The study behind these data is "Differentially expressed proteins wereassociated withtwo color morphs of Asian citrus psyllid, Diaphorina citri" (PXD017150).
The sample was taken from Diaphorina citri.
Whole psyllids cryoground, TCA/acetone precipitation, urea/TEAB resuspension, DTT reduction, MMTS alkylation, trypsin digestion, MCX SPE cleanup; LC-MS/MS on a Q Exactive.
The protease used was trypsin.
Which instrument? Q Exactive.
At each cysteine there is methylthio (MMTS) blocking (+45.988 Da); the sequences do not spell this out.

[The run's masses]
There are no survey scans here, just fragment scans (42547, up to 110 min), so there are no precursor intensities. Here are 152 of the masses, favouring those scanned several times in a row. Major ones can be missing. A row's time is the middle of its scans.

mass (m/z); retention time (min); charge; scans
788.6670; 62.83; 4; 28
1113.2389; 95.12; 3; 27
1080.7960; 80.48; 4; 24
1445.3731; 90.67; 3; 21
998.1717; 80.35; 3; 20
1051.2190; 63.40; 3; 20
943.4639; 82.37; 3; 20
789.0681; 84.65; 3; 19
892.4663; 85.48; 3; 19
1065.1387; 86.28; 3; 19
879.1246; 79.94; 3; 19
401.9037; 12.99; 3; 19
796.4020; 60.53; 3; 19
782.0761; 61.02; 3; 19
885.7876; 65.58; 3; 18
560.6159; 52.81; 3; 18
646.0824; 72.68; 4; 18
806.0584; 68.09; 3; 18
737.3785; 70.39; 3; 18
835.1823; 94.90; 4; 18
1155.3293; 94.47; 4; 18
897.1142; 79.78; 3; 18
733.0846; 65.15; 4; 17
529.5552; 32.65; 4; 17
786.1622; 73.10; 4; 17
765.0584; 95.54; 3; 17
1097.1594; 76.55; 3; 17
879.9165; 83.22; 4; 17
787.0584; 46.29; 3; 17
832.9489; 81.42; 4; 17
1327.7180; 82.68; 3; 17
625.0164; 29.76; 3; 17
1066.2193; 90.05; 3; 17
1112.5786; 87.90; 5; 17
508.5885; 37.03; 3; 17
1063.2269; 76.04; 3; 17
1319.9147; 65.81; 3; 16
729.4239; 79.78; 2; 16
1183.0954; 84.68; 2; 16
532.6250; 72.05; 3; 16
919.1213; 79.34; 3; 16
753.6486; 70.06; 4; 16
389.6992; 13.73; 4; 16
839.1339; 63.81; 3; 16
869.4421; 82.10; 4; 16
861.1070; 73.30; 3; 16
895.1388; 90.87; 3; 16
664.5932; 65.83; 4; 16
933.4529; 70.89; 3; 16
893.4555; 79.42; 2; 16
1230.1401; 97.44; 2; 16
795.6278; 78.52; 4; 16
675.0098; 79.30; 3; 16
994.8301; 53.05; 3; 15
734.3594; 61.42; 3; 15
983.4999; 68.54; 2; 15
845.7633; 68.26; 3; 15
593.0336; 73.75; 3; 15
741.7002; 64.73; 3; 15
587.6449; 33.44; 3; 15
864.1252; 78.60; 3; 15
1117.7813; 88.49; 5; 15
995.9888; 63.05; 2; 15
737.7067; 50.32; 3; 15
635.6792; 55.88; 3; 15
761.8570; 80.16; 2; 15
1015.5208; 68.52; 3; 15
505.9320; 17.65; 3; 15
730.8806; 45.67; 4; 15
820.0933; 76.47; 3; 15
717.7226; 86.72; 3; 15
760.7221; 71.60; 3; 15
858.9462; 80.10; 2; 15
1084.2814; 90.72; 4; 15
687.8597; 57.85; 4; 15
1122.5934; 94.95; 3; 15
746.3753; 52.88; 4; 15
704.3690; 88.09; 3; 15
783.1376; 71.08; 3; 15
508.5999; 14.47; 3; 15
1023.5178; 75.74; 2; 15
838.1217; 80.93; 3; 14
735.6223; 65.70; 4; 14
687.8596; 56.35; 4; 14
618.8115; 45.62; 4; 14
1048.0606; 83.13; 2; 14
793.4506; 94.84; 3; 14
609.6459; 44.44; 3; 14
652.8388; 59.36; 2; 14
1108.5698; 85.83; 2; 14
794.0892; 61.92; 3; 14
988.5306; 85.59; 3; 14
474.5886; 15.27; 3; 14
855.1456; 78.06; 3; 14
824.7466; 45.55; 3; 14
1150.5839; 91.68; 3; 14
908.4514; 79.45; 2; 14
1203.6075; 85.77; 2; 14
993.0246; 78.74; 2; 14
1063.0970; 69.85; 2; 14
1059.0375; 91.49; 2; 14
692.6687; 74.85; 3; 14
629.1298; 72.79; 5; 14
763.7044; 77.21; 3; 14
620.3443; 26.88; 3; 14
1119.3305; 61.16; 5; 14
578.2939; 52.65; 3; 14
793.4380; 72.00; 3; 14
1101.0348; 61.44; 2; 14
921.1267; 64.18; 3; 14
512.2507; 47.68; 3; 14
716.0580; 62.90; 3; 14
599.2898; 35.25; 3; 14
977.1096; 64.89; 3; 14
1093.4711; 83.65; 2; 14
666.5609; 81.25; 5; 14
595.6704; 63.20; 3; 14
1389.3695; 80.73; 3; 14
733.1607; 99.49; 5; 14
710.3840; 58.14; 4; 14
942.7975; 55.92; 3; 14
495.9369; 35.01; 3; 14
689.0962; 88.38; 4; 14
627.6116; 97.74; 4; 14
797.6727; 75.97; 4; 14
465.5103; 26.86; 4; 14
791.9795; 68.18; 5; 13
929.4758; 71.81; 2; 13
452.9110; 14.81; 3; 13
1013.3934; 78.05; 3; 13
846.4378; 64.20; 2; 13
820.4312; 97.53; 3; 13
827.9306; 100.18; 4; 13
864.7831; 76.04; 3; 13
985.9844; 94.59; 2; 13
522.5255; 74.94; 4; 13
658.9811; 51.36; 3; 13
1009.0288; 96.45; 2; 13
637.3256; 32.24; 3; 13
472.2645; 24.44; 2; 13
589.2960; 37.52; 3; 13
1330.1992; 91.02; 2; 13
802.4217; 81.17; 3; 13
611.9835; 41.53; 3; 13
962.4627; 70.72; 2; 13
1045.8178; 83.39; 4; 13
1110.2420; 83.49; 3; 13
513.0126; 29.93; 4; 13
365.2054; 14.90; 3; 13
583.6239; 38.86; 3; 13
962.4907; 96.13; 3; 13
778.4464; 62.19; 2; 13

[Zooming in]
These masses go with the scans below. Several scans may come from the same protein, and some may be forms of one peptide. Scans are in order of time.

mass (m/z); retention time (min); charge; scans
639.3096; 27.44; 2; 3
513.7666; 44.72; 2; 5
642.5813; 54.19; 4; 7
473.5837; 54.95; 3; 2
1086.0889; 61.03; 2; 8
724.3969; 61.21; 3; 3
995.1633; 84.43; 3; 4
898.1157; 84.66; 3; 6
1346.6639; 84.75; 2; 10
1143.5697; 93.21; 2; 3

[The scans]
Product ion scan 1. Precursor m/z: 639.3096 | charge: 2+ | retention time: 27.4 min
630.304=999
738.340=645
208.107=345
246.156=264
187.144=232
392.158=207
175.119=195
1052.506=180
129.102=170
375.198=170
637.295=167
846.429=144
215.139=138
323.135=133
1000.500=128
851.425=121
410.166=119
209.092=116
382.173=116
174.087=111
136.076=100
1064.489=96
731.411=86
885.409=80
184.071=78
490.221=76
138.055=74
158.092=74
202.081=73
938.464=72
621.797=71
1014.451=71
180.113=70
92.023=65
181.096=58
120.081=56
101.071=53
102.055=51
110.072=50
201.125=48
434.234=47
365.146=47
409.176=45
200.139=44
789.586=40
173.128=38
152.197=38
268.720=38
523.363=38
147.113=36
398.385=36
Ion assignments:
mz,ion
175.119,y1 +R
246.156,y2 +A
375.198,y3 +E
490.221,y4 +D
637.295,y5 +F
738.340,y6 +T
851.425,y7 +I
938.464,y8 +S
1052.506,y9 +N
158.092,y1-NH3
208.107,b2-H2O
209.092,b2-NH3
323.135,b3-NH3
410.166,b4-NH3
885.409,b8-H2O
1014.451,b9-H2O
101.071,a1
630.304,p-H2O^2
174.087,int. NS-CO
184.071,int. NS-H2O
187.144,int. IT-CO
202.081,int. NS
215.139,int. IT
102.055,imm(E)
120.081,imm(F)
ID: QPNSITFDEAR - near certain
Protein: Phosphatidylethanolamine-binding protein 1-like (LOC103523383, A0A1S3DRF6)

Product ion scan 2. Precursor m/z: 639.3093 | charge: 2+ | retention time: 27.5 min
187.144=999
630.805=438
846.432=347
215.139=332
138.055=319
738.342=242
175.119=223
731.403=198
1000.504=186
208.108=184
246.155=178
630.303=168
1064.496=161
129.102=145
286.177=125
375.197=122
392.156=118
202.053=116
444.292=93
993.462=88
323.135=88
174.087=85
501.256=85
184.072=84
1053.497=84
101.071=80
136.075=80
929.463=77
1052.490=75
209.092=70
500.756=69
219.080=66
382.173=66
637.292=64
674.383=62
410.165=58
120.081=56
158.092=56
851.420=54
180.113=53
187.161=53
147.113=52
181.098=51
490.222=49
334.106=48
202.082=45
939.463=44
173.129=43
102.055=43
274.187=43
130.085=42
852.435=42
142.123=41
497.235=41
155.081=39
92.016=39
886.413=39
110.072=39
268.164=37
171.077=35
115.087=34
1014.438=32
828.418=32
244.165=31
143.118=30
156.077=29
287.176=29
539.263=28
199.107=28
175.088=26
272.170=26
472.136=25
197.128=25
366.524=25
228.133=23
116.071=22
Same precursor as scan 1 and at about the same time. Recurring here: that scan's y1, y2, y3, y4, y5, y6, y7 and y9.
Ion assignments:
mz,ion
175.119,y1 +R
246.155,y2 +A
375.197,y3 +E
490.222,y4 +D
637.292,y5 +F
738.342,y6 +T
851.420,y7 +I
1052.490,y9 +NS
158.092,y1-NH3
208.108,b2-H2O
209.092,b2-NH3
323.135,b3-NH3
410.165,b4-NH3
1014.438,b9-H2O
101.071,a1
630.303,p-H2O^2
630.805,p-NH3^2
102.055,imm(E)
120.081,imm(F)
1053.497,y9 iso1
ID: QPNSITFDEAR - near certain
Protein: Phosphatidylethanolamine-binding protein 1-like (LOC103523383, A0A1S3DRF6)

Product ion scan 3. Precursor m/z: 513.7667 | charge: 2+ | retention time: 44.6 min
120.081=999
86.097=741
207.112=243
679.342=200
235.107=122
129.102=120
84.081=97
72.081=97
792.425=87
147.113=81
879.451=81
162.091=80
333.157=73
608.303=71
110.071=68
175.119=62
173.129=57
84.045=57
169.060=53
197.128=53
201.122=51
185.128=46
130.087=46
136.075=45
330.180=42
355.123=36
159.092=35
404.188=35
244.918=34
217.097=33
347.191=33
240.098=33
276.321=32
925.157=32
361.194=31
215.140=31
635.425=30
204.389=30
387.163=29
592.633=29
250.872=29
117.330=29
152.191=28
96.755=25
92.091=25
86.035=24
Ion assignments:
mz,ion
147.113,y1 +K
347.191,y3 +AE
608.303,y5 +NF
679.342,y6 +A
792.425,y7 +I
879.451,y8 +S
235.107,b2 +FS
129.102,y1-H2O
130.087,y1-NH3
217.097,b2-H2O
330.180,b3-H2O
207.112,a2
173.129,int. SI-CO
185.128,int. IA
201.122,int. SI
333.157,int. ANF
84.045,imm(E-H2O)
84.081,imm(K-NH3)
86.097,imm(L/I)
120.081,imm(F)
ID: FSIANFAEK - near certain
Protein: Phosphatidylethanolamine-binding protein 1-like (LOC103523383, A0A1S3DRF6)

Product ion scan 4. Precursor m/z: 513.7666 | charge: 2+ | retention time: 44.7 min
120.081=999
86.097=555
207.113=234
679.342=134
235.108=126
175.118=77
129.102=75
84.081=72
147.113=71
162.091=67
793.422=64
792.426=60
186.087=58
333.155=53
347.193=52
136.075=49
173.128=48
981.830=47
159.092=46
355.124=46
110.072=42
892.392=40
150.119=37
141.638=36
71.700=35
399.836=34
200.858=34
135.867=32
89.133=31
Same precursor as scan 3 and at about the same time. The peaks in common include that scan's b2, y1, y3, y6 and y7.
Ion assignments:
mz,ion
147.113,y1 +K
347.193,y3 +AE
679.342,y6 +ANF
792.426,y7 +I
235.108,b2 +FS
129.102,y1-H2O
207.113,a2
186.087,int. AN
333.155,int. ANF
84.081,imm(K-NH3)
86.097,imm(L/I)
120.081,imm(F)
ID: FSIANFAEK - very likely
Protein: Phosphatidylethanolamine-binding protein 1-like (LOC103523383, A0A1S3DRF6)

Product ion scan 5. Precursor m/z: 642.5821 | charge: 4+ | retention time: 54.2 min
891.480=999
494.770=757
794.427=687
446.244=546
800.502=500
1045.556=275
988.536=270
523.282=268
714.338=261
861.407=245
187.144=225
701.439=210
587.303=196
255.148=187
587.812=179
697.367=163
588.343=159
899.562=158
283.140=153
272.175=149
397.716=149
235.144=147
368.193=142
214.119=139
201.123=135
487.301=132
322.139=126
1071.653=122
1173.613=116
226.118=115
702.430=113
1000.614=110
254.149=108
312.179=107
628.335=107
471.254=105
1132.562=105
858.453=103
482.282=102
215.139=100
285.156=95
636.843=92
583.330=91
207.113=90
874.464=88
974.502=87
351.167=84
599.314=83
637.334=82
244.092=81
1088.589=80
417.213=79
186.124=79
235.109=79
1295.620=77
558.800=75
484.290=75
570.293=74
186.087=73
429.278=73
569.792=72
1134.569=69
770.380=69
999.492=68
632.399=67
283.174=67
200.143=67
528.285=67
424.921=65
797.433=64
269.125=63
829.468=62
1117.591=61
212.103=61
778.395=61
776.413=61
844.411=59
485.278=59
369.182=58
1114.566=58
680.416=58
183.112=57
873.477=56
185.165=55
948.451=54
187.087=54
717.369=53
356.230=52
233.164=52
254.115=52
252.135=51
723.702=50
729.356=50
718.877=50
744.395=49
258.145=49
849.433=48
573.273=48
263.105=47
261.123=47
Ion assignments:
mz,ion
312.179,y2 +HR
482.282,y4 +GL
583.330,y5 +T
697.367,y6 +N
794.427,y7 +P
397.716,y7^2
891.480,y8 +P
446.244,y8^2
988.536,y9 +P
494.770,y9^2
1045.556,y10 +G
523.282,y10^2
558.800,y11^2 +A
1173.613,y12 +G
587.303,y12^2
636.843,y13^2 +V
356.230,b4
471.254,b5 +D
528.285,b6 +G
599.314,b7 +A
714.338,b8 +D
861.407,b9 +F
974.502,b10 +L
1132.562,b12 +SA
1295.620,b13 +Y
776.413,y7-H2O
873.477,y8-H2O
874.464,y8-NH3
628.335,y13-NH3^2
226.118,b3-NH3
1114.566,b12-H2O
183.112,int. LS-H2O
186.087,int. GAG
186.124,int. GK
201.123,int. LS
207.113,int. AY-CO
212.103,int. PN
235.109,int. AY
244.092,int. DGA
252.135,int. GPP
263.105,int. DF
283.140,int. GAGP
285.156,int. VGAG
322.139,int. SAY
ID: GGKLDGADFLSAYVGAGPPPNTGLHR - near certain
Protein: Phosphatidylethanolamine-binding protein 1-like (LOC103523383, A0A1S3DRF6)

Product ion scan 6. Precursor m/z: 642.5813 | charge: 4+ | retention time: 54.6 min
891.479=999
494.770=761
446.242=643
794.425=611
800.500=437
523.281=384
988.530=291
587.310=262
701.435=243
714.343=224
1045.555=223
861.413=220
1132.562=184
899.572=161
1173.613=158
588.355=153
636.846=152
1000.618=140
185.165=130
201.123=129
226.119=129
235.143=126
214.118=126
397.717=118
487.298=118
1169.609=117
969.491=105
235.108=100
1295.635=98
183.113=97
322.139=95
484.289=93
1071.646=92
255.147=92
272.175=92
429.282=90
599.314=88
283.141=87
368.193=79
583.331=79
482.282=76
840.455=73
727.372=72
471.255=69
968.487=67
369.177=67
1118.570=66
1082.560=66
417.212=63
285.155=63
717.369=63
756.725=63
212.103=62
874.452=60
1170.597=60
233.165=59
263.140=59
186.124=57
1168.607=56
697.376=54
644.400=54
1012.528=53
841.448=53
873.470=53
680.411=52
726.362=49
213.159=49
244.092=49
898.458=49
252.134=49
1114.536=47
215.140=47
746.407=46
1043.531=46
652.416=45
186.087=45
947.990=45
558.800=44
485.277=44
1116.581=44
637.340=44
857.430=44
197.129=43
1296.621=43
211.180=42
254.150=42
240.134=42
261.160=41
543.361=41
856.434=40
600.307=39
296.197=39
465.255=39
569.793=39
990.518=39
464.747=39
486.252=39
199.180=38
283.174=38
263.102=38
The same precursor as scan 5 and at about the same time. Recurring here: that scan's y9, y9^2, y10, y10^2, y11^2, y12, y12^2 and y13^2.
Ion assignments:
mz,ion
482.282,y4
583.331,y5 +T
697.376,y6 +N
794.425,y7 +P
397.717,y7^2
891.479,y8 +P
446.242,y8^2
988.530,y9 +P
494.770,y9^2
1045.555,y10 +G
523.281,y10^2
1116.581,y11 +A
558.800,y11^2
1173.613,y12 +G
587.310,y12^2
636.846,y13^2 +V
471.255,b5
599.314,b7 +GA
714.343,b8 +D
861.413,b9 +F
1132.562,b12 +LSA
1295.635,b13 +Y
726.362,b15^2 +VG
465.255,y4-NH3
873.470,y8-H2O
874.452,y8-NH3
486.252,y9-NH3^2
226.119,b3-NH3
856.434,p^3
183.113,int. LS-H2O
186.087,int. GAG
186.124,int. GK
201.123,int. LS
212.103,int. PN
233.165,int. FL-CO
235.108,int. AY
235.143,int. YV-CO
244.092,int. DGA
252.134,int. GPP
261.160,int. FL
263.102,int. DF
263.140,int. YV
283.141,int. GAGP
285.155,int. VGAG
322.139,int. SAY
ID: GGKLDGADFLSAYVGAGPPPNTGLHR - near certain
Protein: Phosphatidylethanolamine-binding protein 1-like (LOC103523383, A0A1S3DRF6)

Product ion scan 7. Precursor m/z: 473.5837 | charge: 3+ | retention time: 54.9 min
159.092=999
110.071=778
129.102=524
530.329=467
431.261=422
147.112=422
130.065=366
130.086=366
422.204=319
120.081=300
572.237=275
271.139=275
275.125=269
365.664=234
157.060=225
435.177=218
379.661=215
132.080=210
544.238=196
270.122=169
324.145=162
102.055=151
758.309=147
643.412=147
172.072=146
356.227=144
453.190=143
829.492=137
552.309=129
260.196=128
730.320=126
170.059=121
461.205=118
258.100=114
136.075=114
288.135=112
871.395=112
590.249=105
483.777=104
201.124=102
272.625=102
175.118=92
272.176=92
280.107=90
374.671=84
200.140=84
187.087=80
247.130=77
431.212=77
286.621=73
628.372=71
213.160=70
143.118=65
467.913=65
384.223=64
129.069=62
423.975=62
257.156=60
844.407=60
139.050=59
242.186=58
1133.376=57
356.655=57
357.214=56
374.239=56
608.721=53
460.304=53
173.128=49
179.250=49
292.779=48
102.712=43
Ion assignments:
mz,ion
147.112,y1 +K
260.196,y2 +I
374.239,y3 +N
431.261,y4 +G
530.329,y5 +V
643.412,y6 +L
829.492,y7 +W
483.777,y8^2 +H
552.309,y9^2 +H
453.190,b3 +EWH
590.249,b4 +H
129.102,y1-H2O
130.086,y1-NH3
242.186,y2-H2O
356.227,y3-H2O
357.214,y3-NH3
257.156,y5-NH3^2
435.177,b3-H2O
572.237,b4-H2O
286.621,b4-H2O^2
758.309,b5-H2O
379.661,b5-H2O^2
871.395,b6-H2O
102.055,a1
288.135,a2
172.072,int. GN
213.160,int. LV
247.130,int. HH-CO
271.139,int. VGN
275.125,int. HH
324.145,int. WH
384.223,int. LVGN
461.205,int. WHH
110.071,imm(H)
159.092,imm(W)
ID: EWHHWLVGNIK - near certain
Protein: Phosphatidylethanolamine-binding protein 1-like (LOC103523383, A0A1S3DRF6)

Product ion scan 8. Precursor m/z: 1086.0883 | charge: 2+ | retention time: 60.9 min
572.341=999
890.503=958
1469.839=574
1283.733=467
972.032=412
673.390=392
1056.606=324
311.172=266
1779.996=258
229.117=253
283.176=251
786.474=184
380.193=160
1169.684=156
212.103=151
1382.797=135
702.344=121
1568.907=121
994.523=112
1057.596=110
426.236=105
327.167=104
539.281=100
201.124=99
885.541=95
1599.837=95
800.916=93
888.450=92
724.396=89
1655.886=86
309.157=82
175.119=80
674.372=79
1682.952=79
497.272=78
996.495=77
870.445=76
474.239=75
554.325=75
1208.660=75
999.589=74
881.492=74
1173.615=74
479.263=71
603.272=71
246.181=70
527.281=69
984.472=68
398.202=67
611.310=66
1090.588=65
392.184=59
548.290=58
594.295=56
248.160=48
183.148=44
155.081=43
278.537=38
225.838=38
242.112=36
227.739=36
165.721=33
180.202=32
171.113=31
Ion assignments:
mz,ion
246.181,y2 +VK
572.341,y5 +PTQ
673.390,y6 +T
786.474,y7 +L
885.541,y8 +V
999.589,y9 +N
1056.606,y10 +G
1169.684,y11 +L
1283.733,y12 +N
1382.797,y13 +V
1469.839,y14 +S
1568.907,y15 +V
1682.952,y17 +GG
1779.996,y18 +P
890.503,y18^2
972.032,y19^2 +Y
229.117,b2 +VE
392.184,b3 +Y
603.272,b6 +PGG
702.344,b7 +V
888.450,b9 +SV
1599.837,b16
554.325,y5-H2O
881.492,y18-H2O^2
870.445,b9-H2O
984.472,b10-H2O
201.124,a2
155.081,int. PG
171.113,int. LG
212.103,int. PGG
309.157,int. PTQ-H2O
311.172,int. PGGV
327.167,int. PTQ
398.202,int. PGGVS
426.236,int. PTQV
497.272,int. PGGVSV
ID: VEYPGGVSVNLGNVLTPTQVK - near certain
Protein: Phosphatidylethanolamine-binding protein 1-like (LOC103523383, A0A1S3DRF6)

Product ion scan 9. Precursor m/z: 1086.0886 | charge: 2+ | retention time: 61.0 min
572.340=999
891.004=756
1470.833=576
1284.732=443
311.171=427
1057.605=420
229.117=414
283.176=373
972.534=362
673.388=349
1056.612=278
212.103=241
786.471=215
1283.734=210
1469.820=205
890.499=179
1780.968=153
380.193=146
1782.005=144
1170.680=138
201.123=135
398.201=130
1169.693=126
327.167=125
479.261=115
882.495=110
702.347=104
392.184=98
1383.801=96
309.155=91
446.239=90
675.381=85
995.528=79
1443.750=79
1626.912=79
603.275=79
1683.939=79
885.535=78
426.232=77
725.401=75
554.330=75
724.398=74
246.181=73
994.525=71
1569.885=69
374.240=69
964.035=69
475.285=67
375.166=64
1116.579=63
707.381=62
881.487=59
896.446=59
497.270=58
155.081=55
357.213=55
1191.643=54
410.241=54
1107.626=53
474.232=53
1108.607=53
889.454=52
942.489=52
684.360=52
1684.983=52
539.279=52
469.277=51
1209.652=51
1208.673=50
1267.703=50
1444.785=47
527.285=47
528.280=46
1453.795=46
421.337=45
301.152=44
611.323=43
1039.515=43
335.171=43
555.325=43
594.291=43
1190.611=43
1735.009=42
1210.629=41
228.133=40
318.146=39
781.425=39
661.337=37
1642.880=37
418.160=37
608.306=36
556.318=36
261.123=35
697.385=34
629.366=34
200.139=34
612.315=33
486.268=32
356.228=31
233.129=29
The same precursor as scan 8 and at about the same time. Shared peaks include scan 8's y6, y7, y8, y10, y11, y12, y14 and y18^2.
Ion assignments:
mz,ion
246.181,y2 +VK
374.240,y3 +Q
475.285,y4 +T
572.340,y5 +P
673.388,y6 +T
786.471,y7 +L
885.535,y8 +V
1056.612,y10 +GN
1169.693,y11 +L
1283.734,y12 +N
1469.820,y14 +SV
890.499,y18^2
229.117,b2 +VE
392.184,b3 +Y
603.275,b6 +PGG
702.347,b7 +V
356.228,y3-H2O
357.213,y3-NH3
554.330,y5-H2O
881.487,y18-H2O^2
201.123,a2
212.103,int. PGG
301.152,int. SVN
309.155,int. PTQ-H2O
311.171,int. PGGV
318.146,int. YPG
327.167,int. PTQ
375.166,int. YPGG
398.201,int. PGGVS
426.232,int. PTQV
497.270,int. PGGVSV
ID: VEYPGGVSVNLGNVLTPTQVK - near certain
Protein: Phosphatidylethanolamine-binding protein 1-like (LOC103523383, A0A1S3DRF6)

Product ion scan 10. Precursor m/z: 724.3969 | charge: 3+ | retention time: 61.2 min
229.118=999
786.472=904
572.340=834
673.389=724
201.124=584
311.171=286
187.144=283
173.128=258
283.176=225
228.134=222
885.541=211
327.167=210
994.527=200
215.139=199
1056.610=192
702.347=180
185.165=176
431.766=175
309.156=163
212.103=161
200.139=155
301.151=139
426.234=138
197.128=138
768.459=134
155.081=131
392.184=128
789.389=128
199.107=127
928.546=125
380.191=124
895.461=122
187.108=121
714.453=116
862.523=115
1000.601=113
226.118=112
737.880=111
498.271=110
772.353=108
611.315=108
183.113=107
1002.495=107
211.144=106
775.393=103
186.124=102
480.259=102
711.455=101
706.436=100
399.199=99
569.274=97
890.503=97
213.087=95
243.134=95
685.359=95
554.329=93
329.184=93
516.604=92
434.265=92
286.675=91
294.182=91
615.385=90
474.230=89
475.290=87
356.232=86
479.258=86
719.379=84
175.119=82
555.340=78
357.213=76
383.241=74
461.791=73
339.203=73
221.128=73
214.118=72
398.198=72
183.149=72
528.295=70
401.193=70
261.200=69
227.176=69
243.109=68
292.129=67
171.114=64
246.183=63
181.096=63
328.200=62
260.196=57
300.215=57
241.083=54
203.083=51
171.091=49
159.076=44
The same neutral mass as scan 9, in a different charge state and at about the same time. Recurring here: scan 9's y2, y4, y5, y6, y7, y8, y10 and y18^2.
Ion assignments:
mz,ion
246.183,y2 +VK
475.290,y4 +TQ
572.340,y5 +P
286.675,y5^2
673.389,y6 +T
786.472,y7 +L
885.541,y8 +V
1056.610,y10 +GN
890.503,y18^2
229.118,b2 +VE
392.184,b3 +Y
702.347,b7
789.389,b8 +S
1002.495,b10 +VN
356.232,y3-H2O
357.213,y3-NH3
554.329,y5-H2O
768.459,y7-H2O
434.265,y8-H2O^2
201.124,a2
155.081,int. PG
171.114,int. LG
181.096,int. TP-H2O
186.124,int. VN-CO
187.108,int. VS
187.144,int. LT-CO
197.128,int. LT-H2O
199.107,int. TP
200.139,int. NL-CO
212.103,int. PGG
214.118,int. VN
215.139,int. LT
228.134,int. NL
301.151,int. SVN
309.156,int. PTQ-H2O
311.171,int. PGGV
327.167,int. PTQ
329.184,int. TQV
399.199,int. NLGN
426.234,int. PTQV
ID: VEYPGGVSVNLGNVLTPTQVK - near certain
Protein: Phosphatidylethanolamine-binding protein 1-like (LOC103523383, A0A1S3DRF6)

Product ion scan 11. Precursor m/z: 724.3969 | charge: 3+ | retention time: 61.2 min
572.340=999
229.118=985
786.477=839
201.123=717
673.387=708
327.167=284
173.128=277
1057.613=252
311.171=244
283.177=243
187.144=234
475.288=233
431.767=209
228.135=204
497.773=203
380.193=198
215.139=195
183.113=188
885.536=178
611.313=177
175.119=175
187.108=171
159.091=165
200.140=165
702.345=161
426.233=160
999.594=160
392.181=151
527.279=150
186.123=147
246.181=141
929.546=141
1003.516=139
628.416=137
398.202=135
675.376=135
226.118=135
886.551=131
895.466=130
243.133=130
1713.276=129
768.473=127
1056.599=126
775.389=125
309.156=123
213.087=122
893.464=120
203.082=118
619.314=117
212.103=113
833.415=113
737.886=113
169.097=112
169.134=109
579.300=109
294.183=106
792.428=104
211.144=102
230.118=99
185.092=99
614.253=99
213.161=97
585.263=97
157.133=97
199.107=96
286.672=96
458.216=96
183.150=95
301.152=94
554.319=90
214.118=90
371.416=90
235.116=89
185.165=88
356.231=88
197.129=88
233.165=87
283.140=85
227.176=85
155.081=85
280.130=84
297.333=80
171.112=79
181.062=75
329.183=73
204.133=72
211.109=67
Same precursor as scan 10 and at about the same time. Shared peaks include scan 10's y2, y4, y5, y5^2, y6, y7, y8 and y10.
Ion assignments:
mz,ion
246.181,y2 +VK
475.288,y4 +TQ
572.340,y5 +P
286.672,y5^2
673.387,y6 +T
786.477,y7 +L
885.536,y8 +V
999.594,y9 +N
1056.599,y10 +G
229.118,b2 +VE
392.181,b3 +Y
702.345,b7
356.231,y3-H2O
211.109,b2-H2O
585.263,b6-H2O
201.123,a2
212.103,int. PGG
214.118,int. GGV
283.140,int. SVN-H2O
301.152,int. SVN
309.156,int. PTQ-H2O
311.171,int. PGGV
327.167,int. PTQ
329.183,int. TQV
398.202,int. PGGVS
426.233,int. PTQV
ID: VEYPGGVSVNLGNVLTPTQVK - near certain
Protein: Phosphatidylethanolamine-binding protein 1-like (LOC103523383, A0A1S3DRF6)

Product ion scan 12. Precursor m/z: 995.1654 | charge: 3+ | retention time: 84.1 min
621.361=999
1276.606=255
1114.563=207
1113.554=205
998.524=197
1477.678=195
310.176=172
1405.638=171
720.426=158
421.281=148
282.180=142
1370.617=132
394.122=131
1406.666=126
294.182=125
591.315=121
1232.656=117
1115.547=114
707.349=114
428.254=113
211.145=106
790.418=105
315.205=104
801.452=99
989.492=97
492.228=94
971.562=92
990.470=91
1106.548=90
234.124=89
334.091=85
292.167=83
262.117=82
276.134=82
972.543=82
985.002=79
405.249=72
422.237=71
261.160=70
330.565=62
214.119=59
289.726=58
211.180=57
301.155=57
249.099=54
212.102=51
Ion assignments:
mz,ion
310.176,y2 +YK
621.361,y5 +PTL
720.426,y6 +V
998.524,y8 +DY
1113.554,y9 +D
1276.606,y10 +Y
1405.638,y11 +E
292.167,b2 +YK
405.249,b3 +L
591.315,b5 +GE
801.452,b7 +PI
971.562,b9 +AV
1232.656,b11 +NF
989.492,p-NH3^3
211.145,int. PI
214.119,int. VN
234.124,int. NF-CO
262.117,int. NF
276.134,int. FQ
282.180,int. PIA
394.122,int. YDD
428.254,int. KLGE
1114.563,y9 iso1
ID: YKLGEPIAVNFFQAEYDDYVPTLYK - near certain
Protein: Phosphatidylethanolamine-binding protein 1-like (LOC103523383, A0A1S3DRF6)

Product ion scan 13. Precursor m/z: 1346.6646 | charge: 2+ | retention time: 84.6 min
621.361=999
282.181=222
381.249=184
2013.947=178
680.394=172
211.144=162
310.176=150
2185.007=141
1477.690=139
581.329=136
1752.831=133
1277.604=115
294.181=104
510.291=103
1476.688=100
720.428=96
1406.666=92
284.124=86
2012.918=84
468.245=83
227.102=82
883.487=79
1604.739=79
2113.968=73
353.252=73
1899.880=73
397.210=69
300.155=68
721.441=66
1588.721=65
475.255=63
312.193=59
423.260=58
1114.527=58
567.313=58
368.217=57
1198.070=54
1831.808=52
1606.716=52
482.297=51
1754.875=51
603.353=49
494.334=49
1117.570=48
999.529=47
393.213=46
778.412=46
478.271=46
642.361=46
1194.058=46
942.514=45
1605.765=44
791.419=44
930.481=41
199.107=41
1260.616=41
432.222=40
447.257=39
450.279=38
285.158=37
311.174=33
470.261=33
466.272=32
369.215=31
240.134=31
Relative to scan 12, the neutral mass is about 291.16 Da lighter. Shared peaks include scan 12's y2, y5 and y6. Shifted by that mass: scan 12's b5 to 300.155 (b3 here), b7 to 510.291 (b5 here), b9 to 680.394 (b7 here).
Ion assignments:
mz,ion
310.176,y2 +YK
423.260,y3 +L
621.361,y5 +PT
720.428,y6 +V
883.487,y7 +Y
1476.688,y12
1604.739,y13 +Q
2012.918,y16 +NFF
300.155,b3 +LGE
397.210,b4 +P
510.291,b5 +I
581.329,b6 +A
680.394,b7 +V
603.353,y5-H2O
369.215,a4
482.297,a5
282.181,int. PIA
284.124,int. GEP
285.158,int. AVN
294.181,int. PTL-H2O
312.193,int. PTL
381.249,int. PIAV
432.222,int. AVNF
475.255,int. PTLY
642.361,int. PIAVNF
1477.690,y12 iso1
ID: LGEPIAVNFFQAEYDDYVPTLYK - near certain
Protein: Phosphatidylethanolamine-binding protein 1-like (LOC103523383, A0A1S3DRF6)

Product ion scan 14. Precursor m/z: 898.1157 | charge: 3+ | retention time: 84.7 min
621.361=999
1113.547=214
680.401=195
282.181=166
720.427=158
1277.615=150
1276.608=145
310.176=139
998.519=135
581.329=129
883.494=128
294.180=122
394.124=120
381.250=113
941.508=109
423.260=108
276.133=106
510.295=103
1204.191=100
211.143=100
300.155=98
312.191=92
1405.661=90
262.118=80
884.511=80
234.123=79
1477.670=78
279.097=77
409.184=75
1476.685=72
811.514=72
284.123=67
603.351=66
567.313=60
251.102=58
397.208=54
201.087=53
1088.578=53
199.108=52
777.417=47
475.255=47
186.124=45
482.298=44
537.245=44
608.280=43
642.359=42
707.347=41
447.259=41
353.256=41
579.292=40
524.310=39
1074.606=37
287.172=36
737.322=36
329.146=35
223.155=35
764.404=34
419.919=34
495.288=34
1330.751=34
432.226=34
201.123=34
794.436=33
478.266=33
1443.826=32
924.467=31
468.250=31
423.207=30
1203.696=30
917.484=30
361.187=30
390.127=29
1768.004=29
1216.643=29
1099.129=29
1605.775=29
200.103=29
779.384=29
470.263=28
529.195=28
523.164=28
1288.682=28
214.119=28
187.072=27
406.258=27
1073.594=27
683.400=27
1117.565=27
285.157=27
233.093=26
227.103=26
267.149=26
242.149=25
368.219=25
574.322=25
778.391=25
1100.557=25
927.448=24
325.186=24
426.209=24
The same neutral mass as scan 13, in a different charge state and at about the same time. The peaks in common include that scan's b6, b7, y2, y3, y5, y6, y7 and y12.
Ion assignments:
mz,ion
310.176,y2 +YK
423.260,y3 +L
524.310,y4 +T
621.361,y5 +P
720.427,y6 +V
883.494,y7 +Y
998.519,y8 +D
1113.547,y9 +D
1276.608,y10 +Y
1405.661,y11 +E
1476.685,y12 +A
300.155,b3 +LGE
397.208,b4 +P
510.295,b5 +I
581.329,b6 +A
680.401,b7 +V
794.436,b8 +N
941.508,b9 +F
1088.578,b10 +F
1216.643,b11 +Q
603.351,y5-H2O
777.417,b8-NH3
482.298,a5
186.124,int. VN-CO
187.072,int. GE
199.108,int. PT
200.103,int. QA
201.087,int. AE
211.143,int. PI
214.119,int. VN
227.103,int. EP
234.123,int. NF-CO
251.102,int. YD-CO
262.118,int. NF
276.133,int. FQ
279.097,int. YD
282.181,int. PIA
284.123,int. GEP
285.157,int. AVN
294.180,int. PTL-H2O
312.191,int. PTL
329.146,int. QAE
361.187,int. VNF
381.250,int. PIAV
394.124,int. YDD
409.184,int. NFF
432.226,int. AVNF
475.255,int. PTLY
523.164,int. EYDD
537.245,int. NFFQ
642.359,int. PIAVNF
1277.615,y10 iso1
ID: LGEPIAVNFFQAEYDDYVPTLYK - near certain
Protein: Phosphatidylethanolamine-binding protein 1-like (LOC103523383, A0A1S3DRF6)

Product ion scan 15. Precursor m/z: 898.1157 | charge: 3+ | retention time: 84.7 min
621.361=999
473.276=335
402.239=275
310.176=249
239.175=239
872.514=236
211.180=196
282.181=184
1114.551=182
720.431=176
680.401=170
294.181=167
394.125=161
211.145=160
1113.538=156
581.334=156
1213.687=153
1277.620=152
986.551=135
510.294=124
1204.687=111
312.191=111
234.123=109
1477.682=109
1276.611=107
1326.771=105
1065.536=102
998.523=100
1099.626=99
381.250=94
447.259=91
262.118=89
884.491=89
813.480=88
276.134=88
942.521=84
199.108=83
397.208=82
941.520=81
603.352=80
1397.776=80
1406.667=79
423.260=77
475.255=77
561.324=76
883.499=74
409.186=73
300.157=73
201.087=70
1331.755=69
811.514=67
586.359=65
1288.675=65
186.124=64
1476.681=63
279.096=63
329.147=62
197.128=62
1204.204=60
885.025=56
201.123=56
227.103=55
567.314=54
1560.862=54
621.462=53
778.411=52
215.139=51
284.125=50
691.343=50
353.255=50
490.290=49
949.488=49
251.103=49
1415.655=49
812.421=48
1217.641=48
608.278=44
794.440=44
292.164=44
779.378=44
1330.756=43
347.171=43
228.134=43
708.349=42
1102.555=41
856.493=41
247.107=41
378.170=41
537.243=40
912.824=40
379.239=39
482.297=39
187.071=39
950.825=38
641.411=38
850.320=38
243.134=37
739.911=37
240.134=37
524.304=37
Same precursor as scan 14 and at about the same time. Shared peaks include that scan's y4, y5, y6, y7, y8, y9, y10 and y12.
Ion assignments:
mz,ion
310.176,y2 +YK
423.260,y3 +L
524.304,y4 +T
621.361,y5 +P
720.431,y6 +V
883.499,y7 +Y
998.523,y8 +D
1113.538,y9 +D
1276.611,y10 +Y
1476.681,y12 +AE
300.157,b3 +LGE
397.208,b4 +P
510.294,b5 +I
581.334,b6 +A
680.401,b7 +V
794.440,b8 +N
941.520,b9 +F
292.164,y2-H2O
603.352,y5-H2O
482.297,a5
282.181,int. PIA
284.125,int. GEP
294.181,int. PTL-H2O
312.191,int. PTL
329.147,int. QAE
347.171,int. FQA
381.250,int. PIAV
394.125,int. YDD
409.186,int. NFF
475.255,int. PTLY
537.243,int. NFFQ
942.521,b9 iso1
1277.620,y10 iso1
1477.682,y12 iso1
ID: LGEPIAVNFFQAEYDDYVPTLYK - near certain
Protein: Phosphatidylethanolamine-binding protein 1-like (LOC103523383, A0A1S3DRF6)

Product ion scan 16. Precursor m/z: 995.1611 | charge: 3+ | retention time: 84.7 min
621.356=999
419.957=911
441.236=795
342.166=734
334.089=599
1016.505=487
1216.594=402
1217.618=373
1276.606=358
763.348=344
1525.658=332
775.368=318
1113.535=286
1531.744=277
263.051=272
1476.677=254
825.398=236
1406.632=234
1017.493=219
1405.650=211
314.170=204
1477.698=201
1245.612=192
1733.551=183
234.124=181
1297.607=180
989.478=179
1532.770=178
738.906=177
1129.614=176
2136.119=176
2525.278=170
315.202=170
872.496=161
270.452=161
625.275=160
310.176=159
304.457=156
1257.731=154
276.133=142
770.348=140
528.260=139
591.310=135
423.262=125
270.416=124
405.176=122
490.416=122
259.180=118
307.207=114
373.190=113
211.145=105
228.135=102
The same precursor as scan 12. The peaks in common include scan 12's b5, y2, y5, y9, y10 and y11.
Ion assignments:
mz,ion
310.176,y2 +YK
423.262,y3 +L
621.356,y5 +PT
1113.535,y9
1276.606,y10 +Y
1405.650,y11 +E
1476.677,y12 +A
591.310,b5
872.496,b8 +PIA
989.478,p-NH3^3
ID: YKLGEPIAVNFFQAEYDDYVPTLYK - very likely
Protein: Phosphatidylethanolamine-binding protein 1-like (LOC103523383, A0A1S3DRF6)

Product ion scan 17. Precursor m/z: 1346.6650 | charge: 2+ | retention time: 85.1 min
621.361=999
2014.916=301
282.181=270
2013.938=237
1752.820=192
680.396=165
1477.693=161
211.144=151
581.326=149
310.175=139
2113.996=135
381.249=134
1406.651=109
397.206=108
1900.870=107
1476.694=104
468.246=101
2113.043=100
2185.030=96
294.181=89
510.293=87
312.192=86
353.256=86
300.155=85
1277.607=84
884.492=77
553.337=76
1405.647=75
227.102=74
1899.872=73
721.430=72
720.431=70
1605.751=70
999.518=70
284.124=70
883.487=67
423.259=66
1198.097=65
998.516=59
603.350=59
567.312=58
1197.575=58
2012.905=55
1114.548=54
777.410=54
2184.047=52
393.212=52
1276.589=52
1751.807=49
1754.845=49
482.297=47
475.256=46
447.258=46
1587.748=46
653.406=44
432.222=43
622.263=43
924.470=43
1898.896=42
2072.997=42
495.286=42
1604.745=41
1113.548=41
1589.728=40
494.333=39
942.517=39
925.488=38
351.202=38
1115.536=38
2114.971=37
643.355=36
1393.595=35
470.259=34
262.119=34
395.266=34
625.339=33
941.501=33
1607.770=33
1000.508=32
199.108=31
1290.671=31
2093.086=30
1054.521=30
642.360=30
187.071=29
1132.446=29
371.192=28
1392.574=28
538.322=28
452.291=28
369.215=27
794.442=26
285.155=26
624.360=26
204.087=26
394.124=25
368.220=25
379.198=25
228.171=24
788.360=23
The same precursor as scan 13. Shared peaks include scan 13's y2, y3, y5, y6, y7, y12, y13 and y16.
Ion assignments:
mz,ion
310.175,y2 +YK
423.259,y3 +L
621.361,y5 +PT
720.431,y6 +V
883.487,y7 +Y
998.516,y8 +D
1113.548,y9 +D
1276.589,y10 +Y
1405.647,y11 +E
1476.694,y12 +A
1604.745,y13 +Q
1751.807,y14 +F
1898.896,y15 +F
2012.905,y16 +N
300.155,b3 +LGE
397.206,b4 +P
510.293,b5 +I
581.326,b6 +A
680.396,b7 +V
794.442,b8 +N
941.501,b9 +F
603.350,y5-H2O
379.198,b4-H2O
777.410,b8-NH3
924.470,b9-NH3
369.215,a4
482.297,a5
553.337,a6
282.181,int. PIA
284.124,int. GEP
285.155,int. AVN
294.181,int. PTL-H2O
312.192,int. PTL
381.249,int. PIAV
394.124,int. YDD
432.222,int. AVNF
475.256,int. PTLY
642.360,int. PIAVNF
999.518,y8 iso1
1114.548,y9 iso1
1406.651,y11 iso1
1477.693,y12 iso1
1605.751,y13 iso1
ID: LGEPIAVNFFQAEYDDYVPTLYK - near certain
Protein: Phosphatidylethanolamine-binding protein 1-like (LOC103523383, A0A1S3DRF6)

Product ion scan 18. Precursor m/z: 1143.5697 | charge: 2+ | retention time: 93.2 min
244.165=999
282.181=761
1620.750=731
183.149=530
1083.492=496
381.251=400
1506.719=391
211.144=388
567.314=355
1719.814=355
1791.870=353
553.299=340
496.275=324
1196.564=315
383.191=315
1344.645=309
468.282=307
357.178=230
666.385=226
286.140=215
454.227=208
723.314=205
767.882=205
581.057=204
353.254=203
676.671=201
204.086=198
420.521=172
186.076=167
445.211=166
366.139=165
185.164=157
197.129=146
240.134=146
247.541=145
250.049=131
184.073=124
Ion assignments:
mz,ion
244.165,y2 +PK
1083.492,y9
1196.564,y10 +L
1506.719,y12 +YF
1620.750,y13 +N
1719.814,y14 +V
286.140,b3 +LGD
383.191,b4 +P
496.275,b5 +I
567.314,b6 +A
666.385,b7 +V
468.282,a5
183.149,int. PI-CO
197.129,int. VP
211.144,int. PI
282.181,int. PIA
381.251,int. PIAV
ID: LGDPIAVNYFLAEFDDYVPK - very likely
Protein: a variant or close relative of Phosphatidylethanolamine-binding protein 1-like (LOC103523383, A0A1S3DRF6)

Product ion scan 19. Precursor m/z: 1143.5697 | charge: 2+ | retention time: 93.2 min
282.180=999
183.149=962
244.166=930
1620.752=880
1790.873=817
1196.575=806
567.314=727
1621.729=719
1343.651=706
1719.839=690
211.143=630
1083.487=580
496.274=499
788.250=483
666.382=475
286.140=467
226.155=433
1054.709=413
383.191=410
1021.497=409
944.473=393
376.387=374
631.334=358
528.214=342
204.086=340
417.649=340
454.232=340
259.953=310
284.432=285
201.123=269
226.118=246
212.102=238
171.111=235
The same precursor as scan 18 and at about the same time. Shared peaks include that scan's b5, b6, b7, y2, y9, y10, y13 and y14.
Ion assignments:
mz,ion
244.166,y2 +PK
1083.487,y9
1196.575,y10 +L
1343.651,y11 +F
1620.752,y13 +NY
1719.839,y14 +V
1790.873,y15 +A
171.111,b2 +LG
286.140,b3 +D
383.191,b4 +P
496.274,b5 +I
567.314,b6 +A
666.382,b7 +V
226.155,y2-H2O
183.149,int. PI-CO
211.143,int. PI
282.180,int. PIA
ID: LGDPIAVNYFLAEFDDYVPK - near certain
Protein: a variant or close relative of Phosphatidylethanolamine-binding protein 1-like (LOC103523383, A0A1S3DRF6)

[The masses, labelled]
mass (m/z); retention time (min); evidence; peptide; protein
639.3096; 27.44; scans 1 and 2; QPNSITFDEAR; Phosphatidylethanolamine-binding protein 1-like (A0A1S3DRF6)
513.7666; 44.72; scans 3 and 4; FSIANFAEK; Phosphatidylethanolamine-binding protein 1-like (A0A1S3DRF6)
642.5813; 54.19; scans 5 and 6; GGKLDGADFLSAYVGAGPPPNTGLHR; Phosphatidylethanolamine-binding protein 1-like (A0A1S3DRF6)
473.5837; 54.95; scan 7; EWHHWLVGNIK; Phosphatidylethanolamine-binding protein 1-like (A0A1S3DRF6)
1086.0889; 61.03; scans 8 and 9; VEYPGGVSVNLGNVLTPTQVK; Phosphatidylethanolamine-binding protein 1-like (A0A1S3DRF6)
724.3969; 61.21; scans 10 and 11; VEYPGGVSVNLGNVLTPTQVK; Phosphatidylethanolamine-binding protein 1-like (A0A1S3DRF6)
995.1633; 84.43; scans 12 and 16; YKLGEPIAVNFFQAEYDDYVPTLYK; Phosphatidylethanolamine-binding protein 1-like (A0A1S3DRF6)
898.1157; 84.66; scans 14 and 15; LGEPIAVNFFQAEYDDYVPTLYK; Phosphatidylethanolamine-binding protein 1-like (A0A1S3DRF6)
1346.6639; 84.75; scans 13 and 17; LGEPIAVNFFQAEYDDYVPTLYK; Phosphatidylethanolamine-binding protein 1-like (A0A1S3DRF6)
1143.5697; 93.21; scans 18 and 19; LGDPIAVNYFLAEFDDYVPK; a variant or close relative of Phosphatidylethanolamine-binding protein 1-like (A0A1S3DRF6)

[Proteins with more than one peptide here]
- Scans 1, 2, 3, 4, 5, 6, 7, 8, 9, 10, 11, 12, 13, 14, 15, 16, 17, 18 and 19: 8 peptides of Phosphatidylethanolamine-binding protein 1-like (LOC103523383, A0A1S3DRF6) or of its close relatives.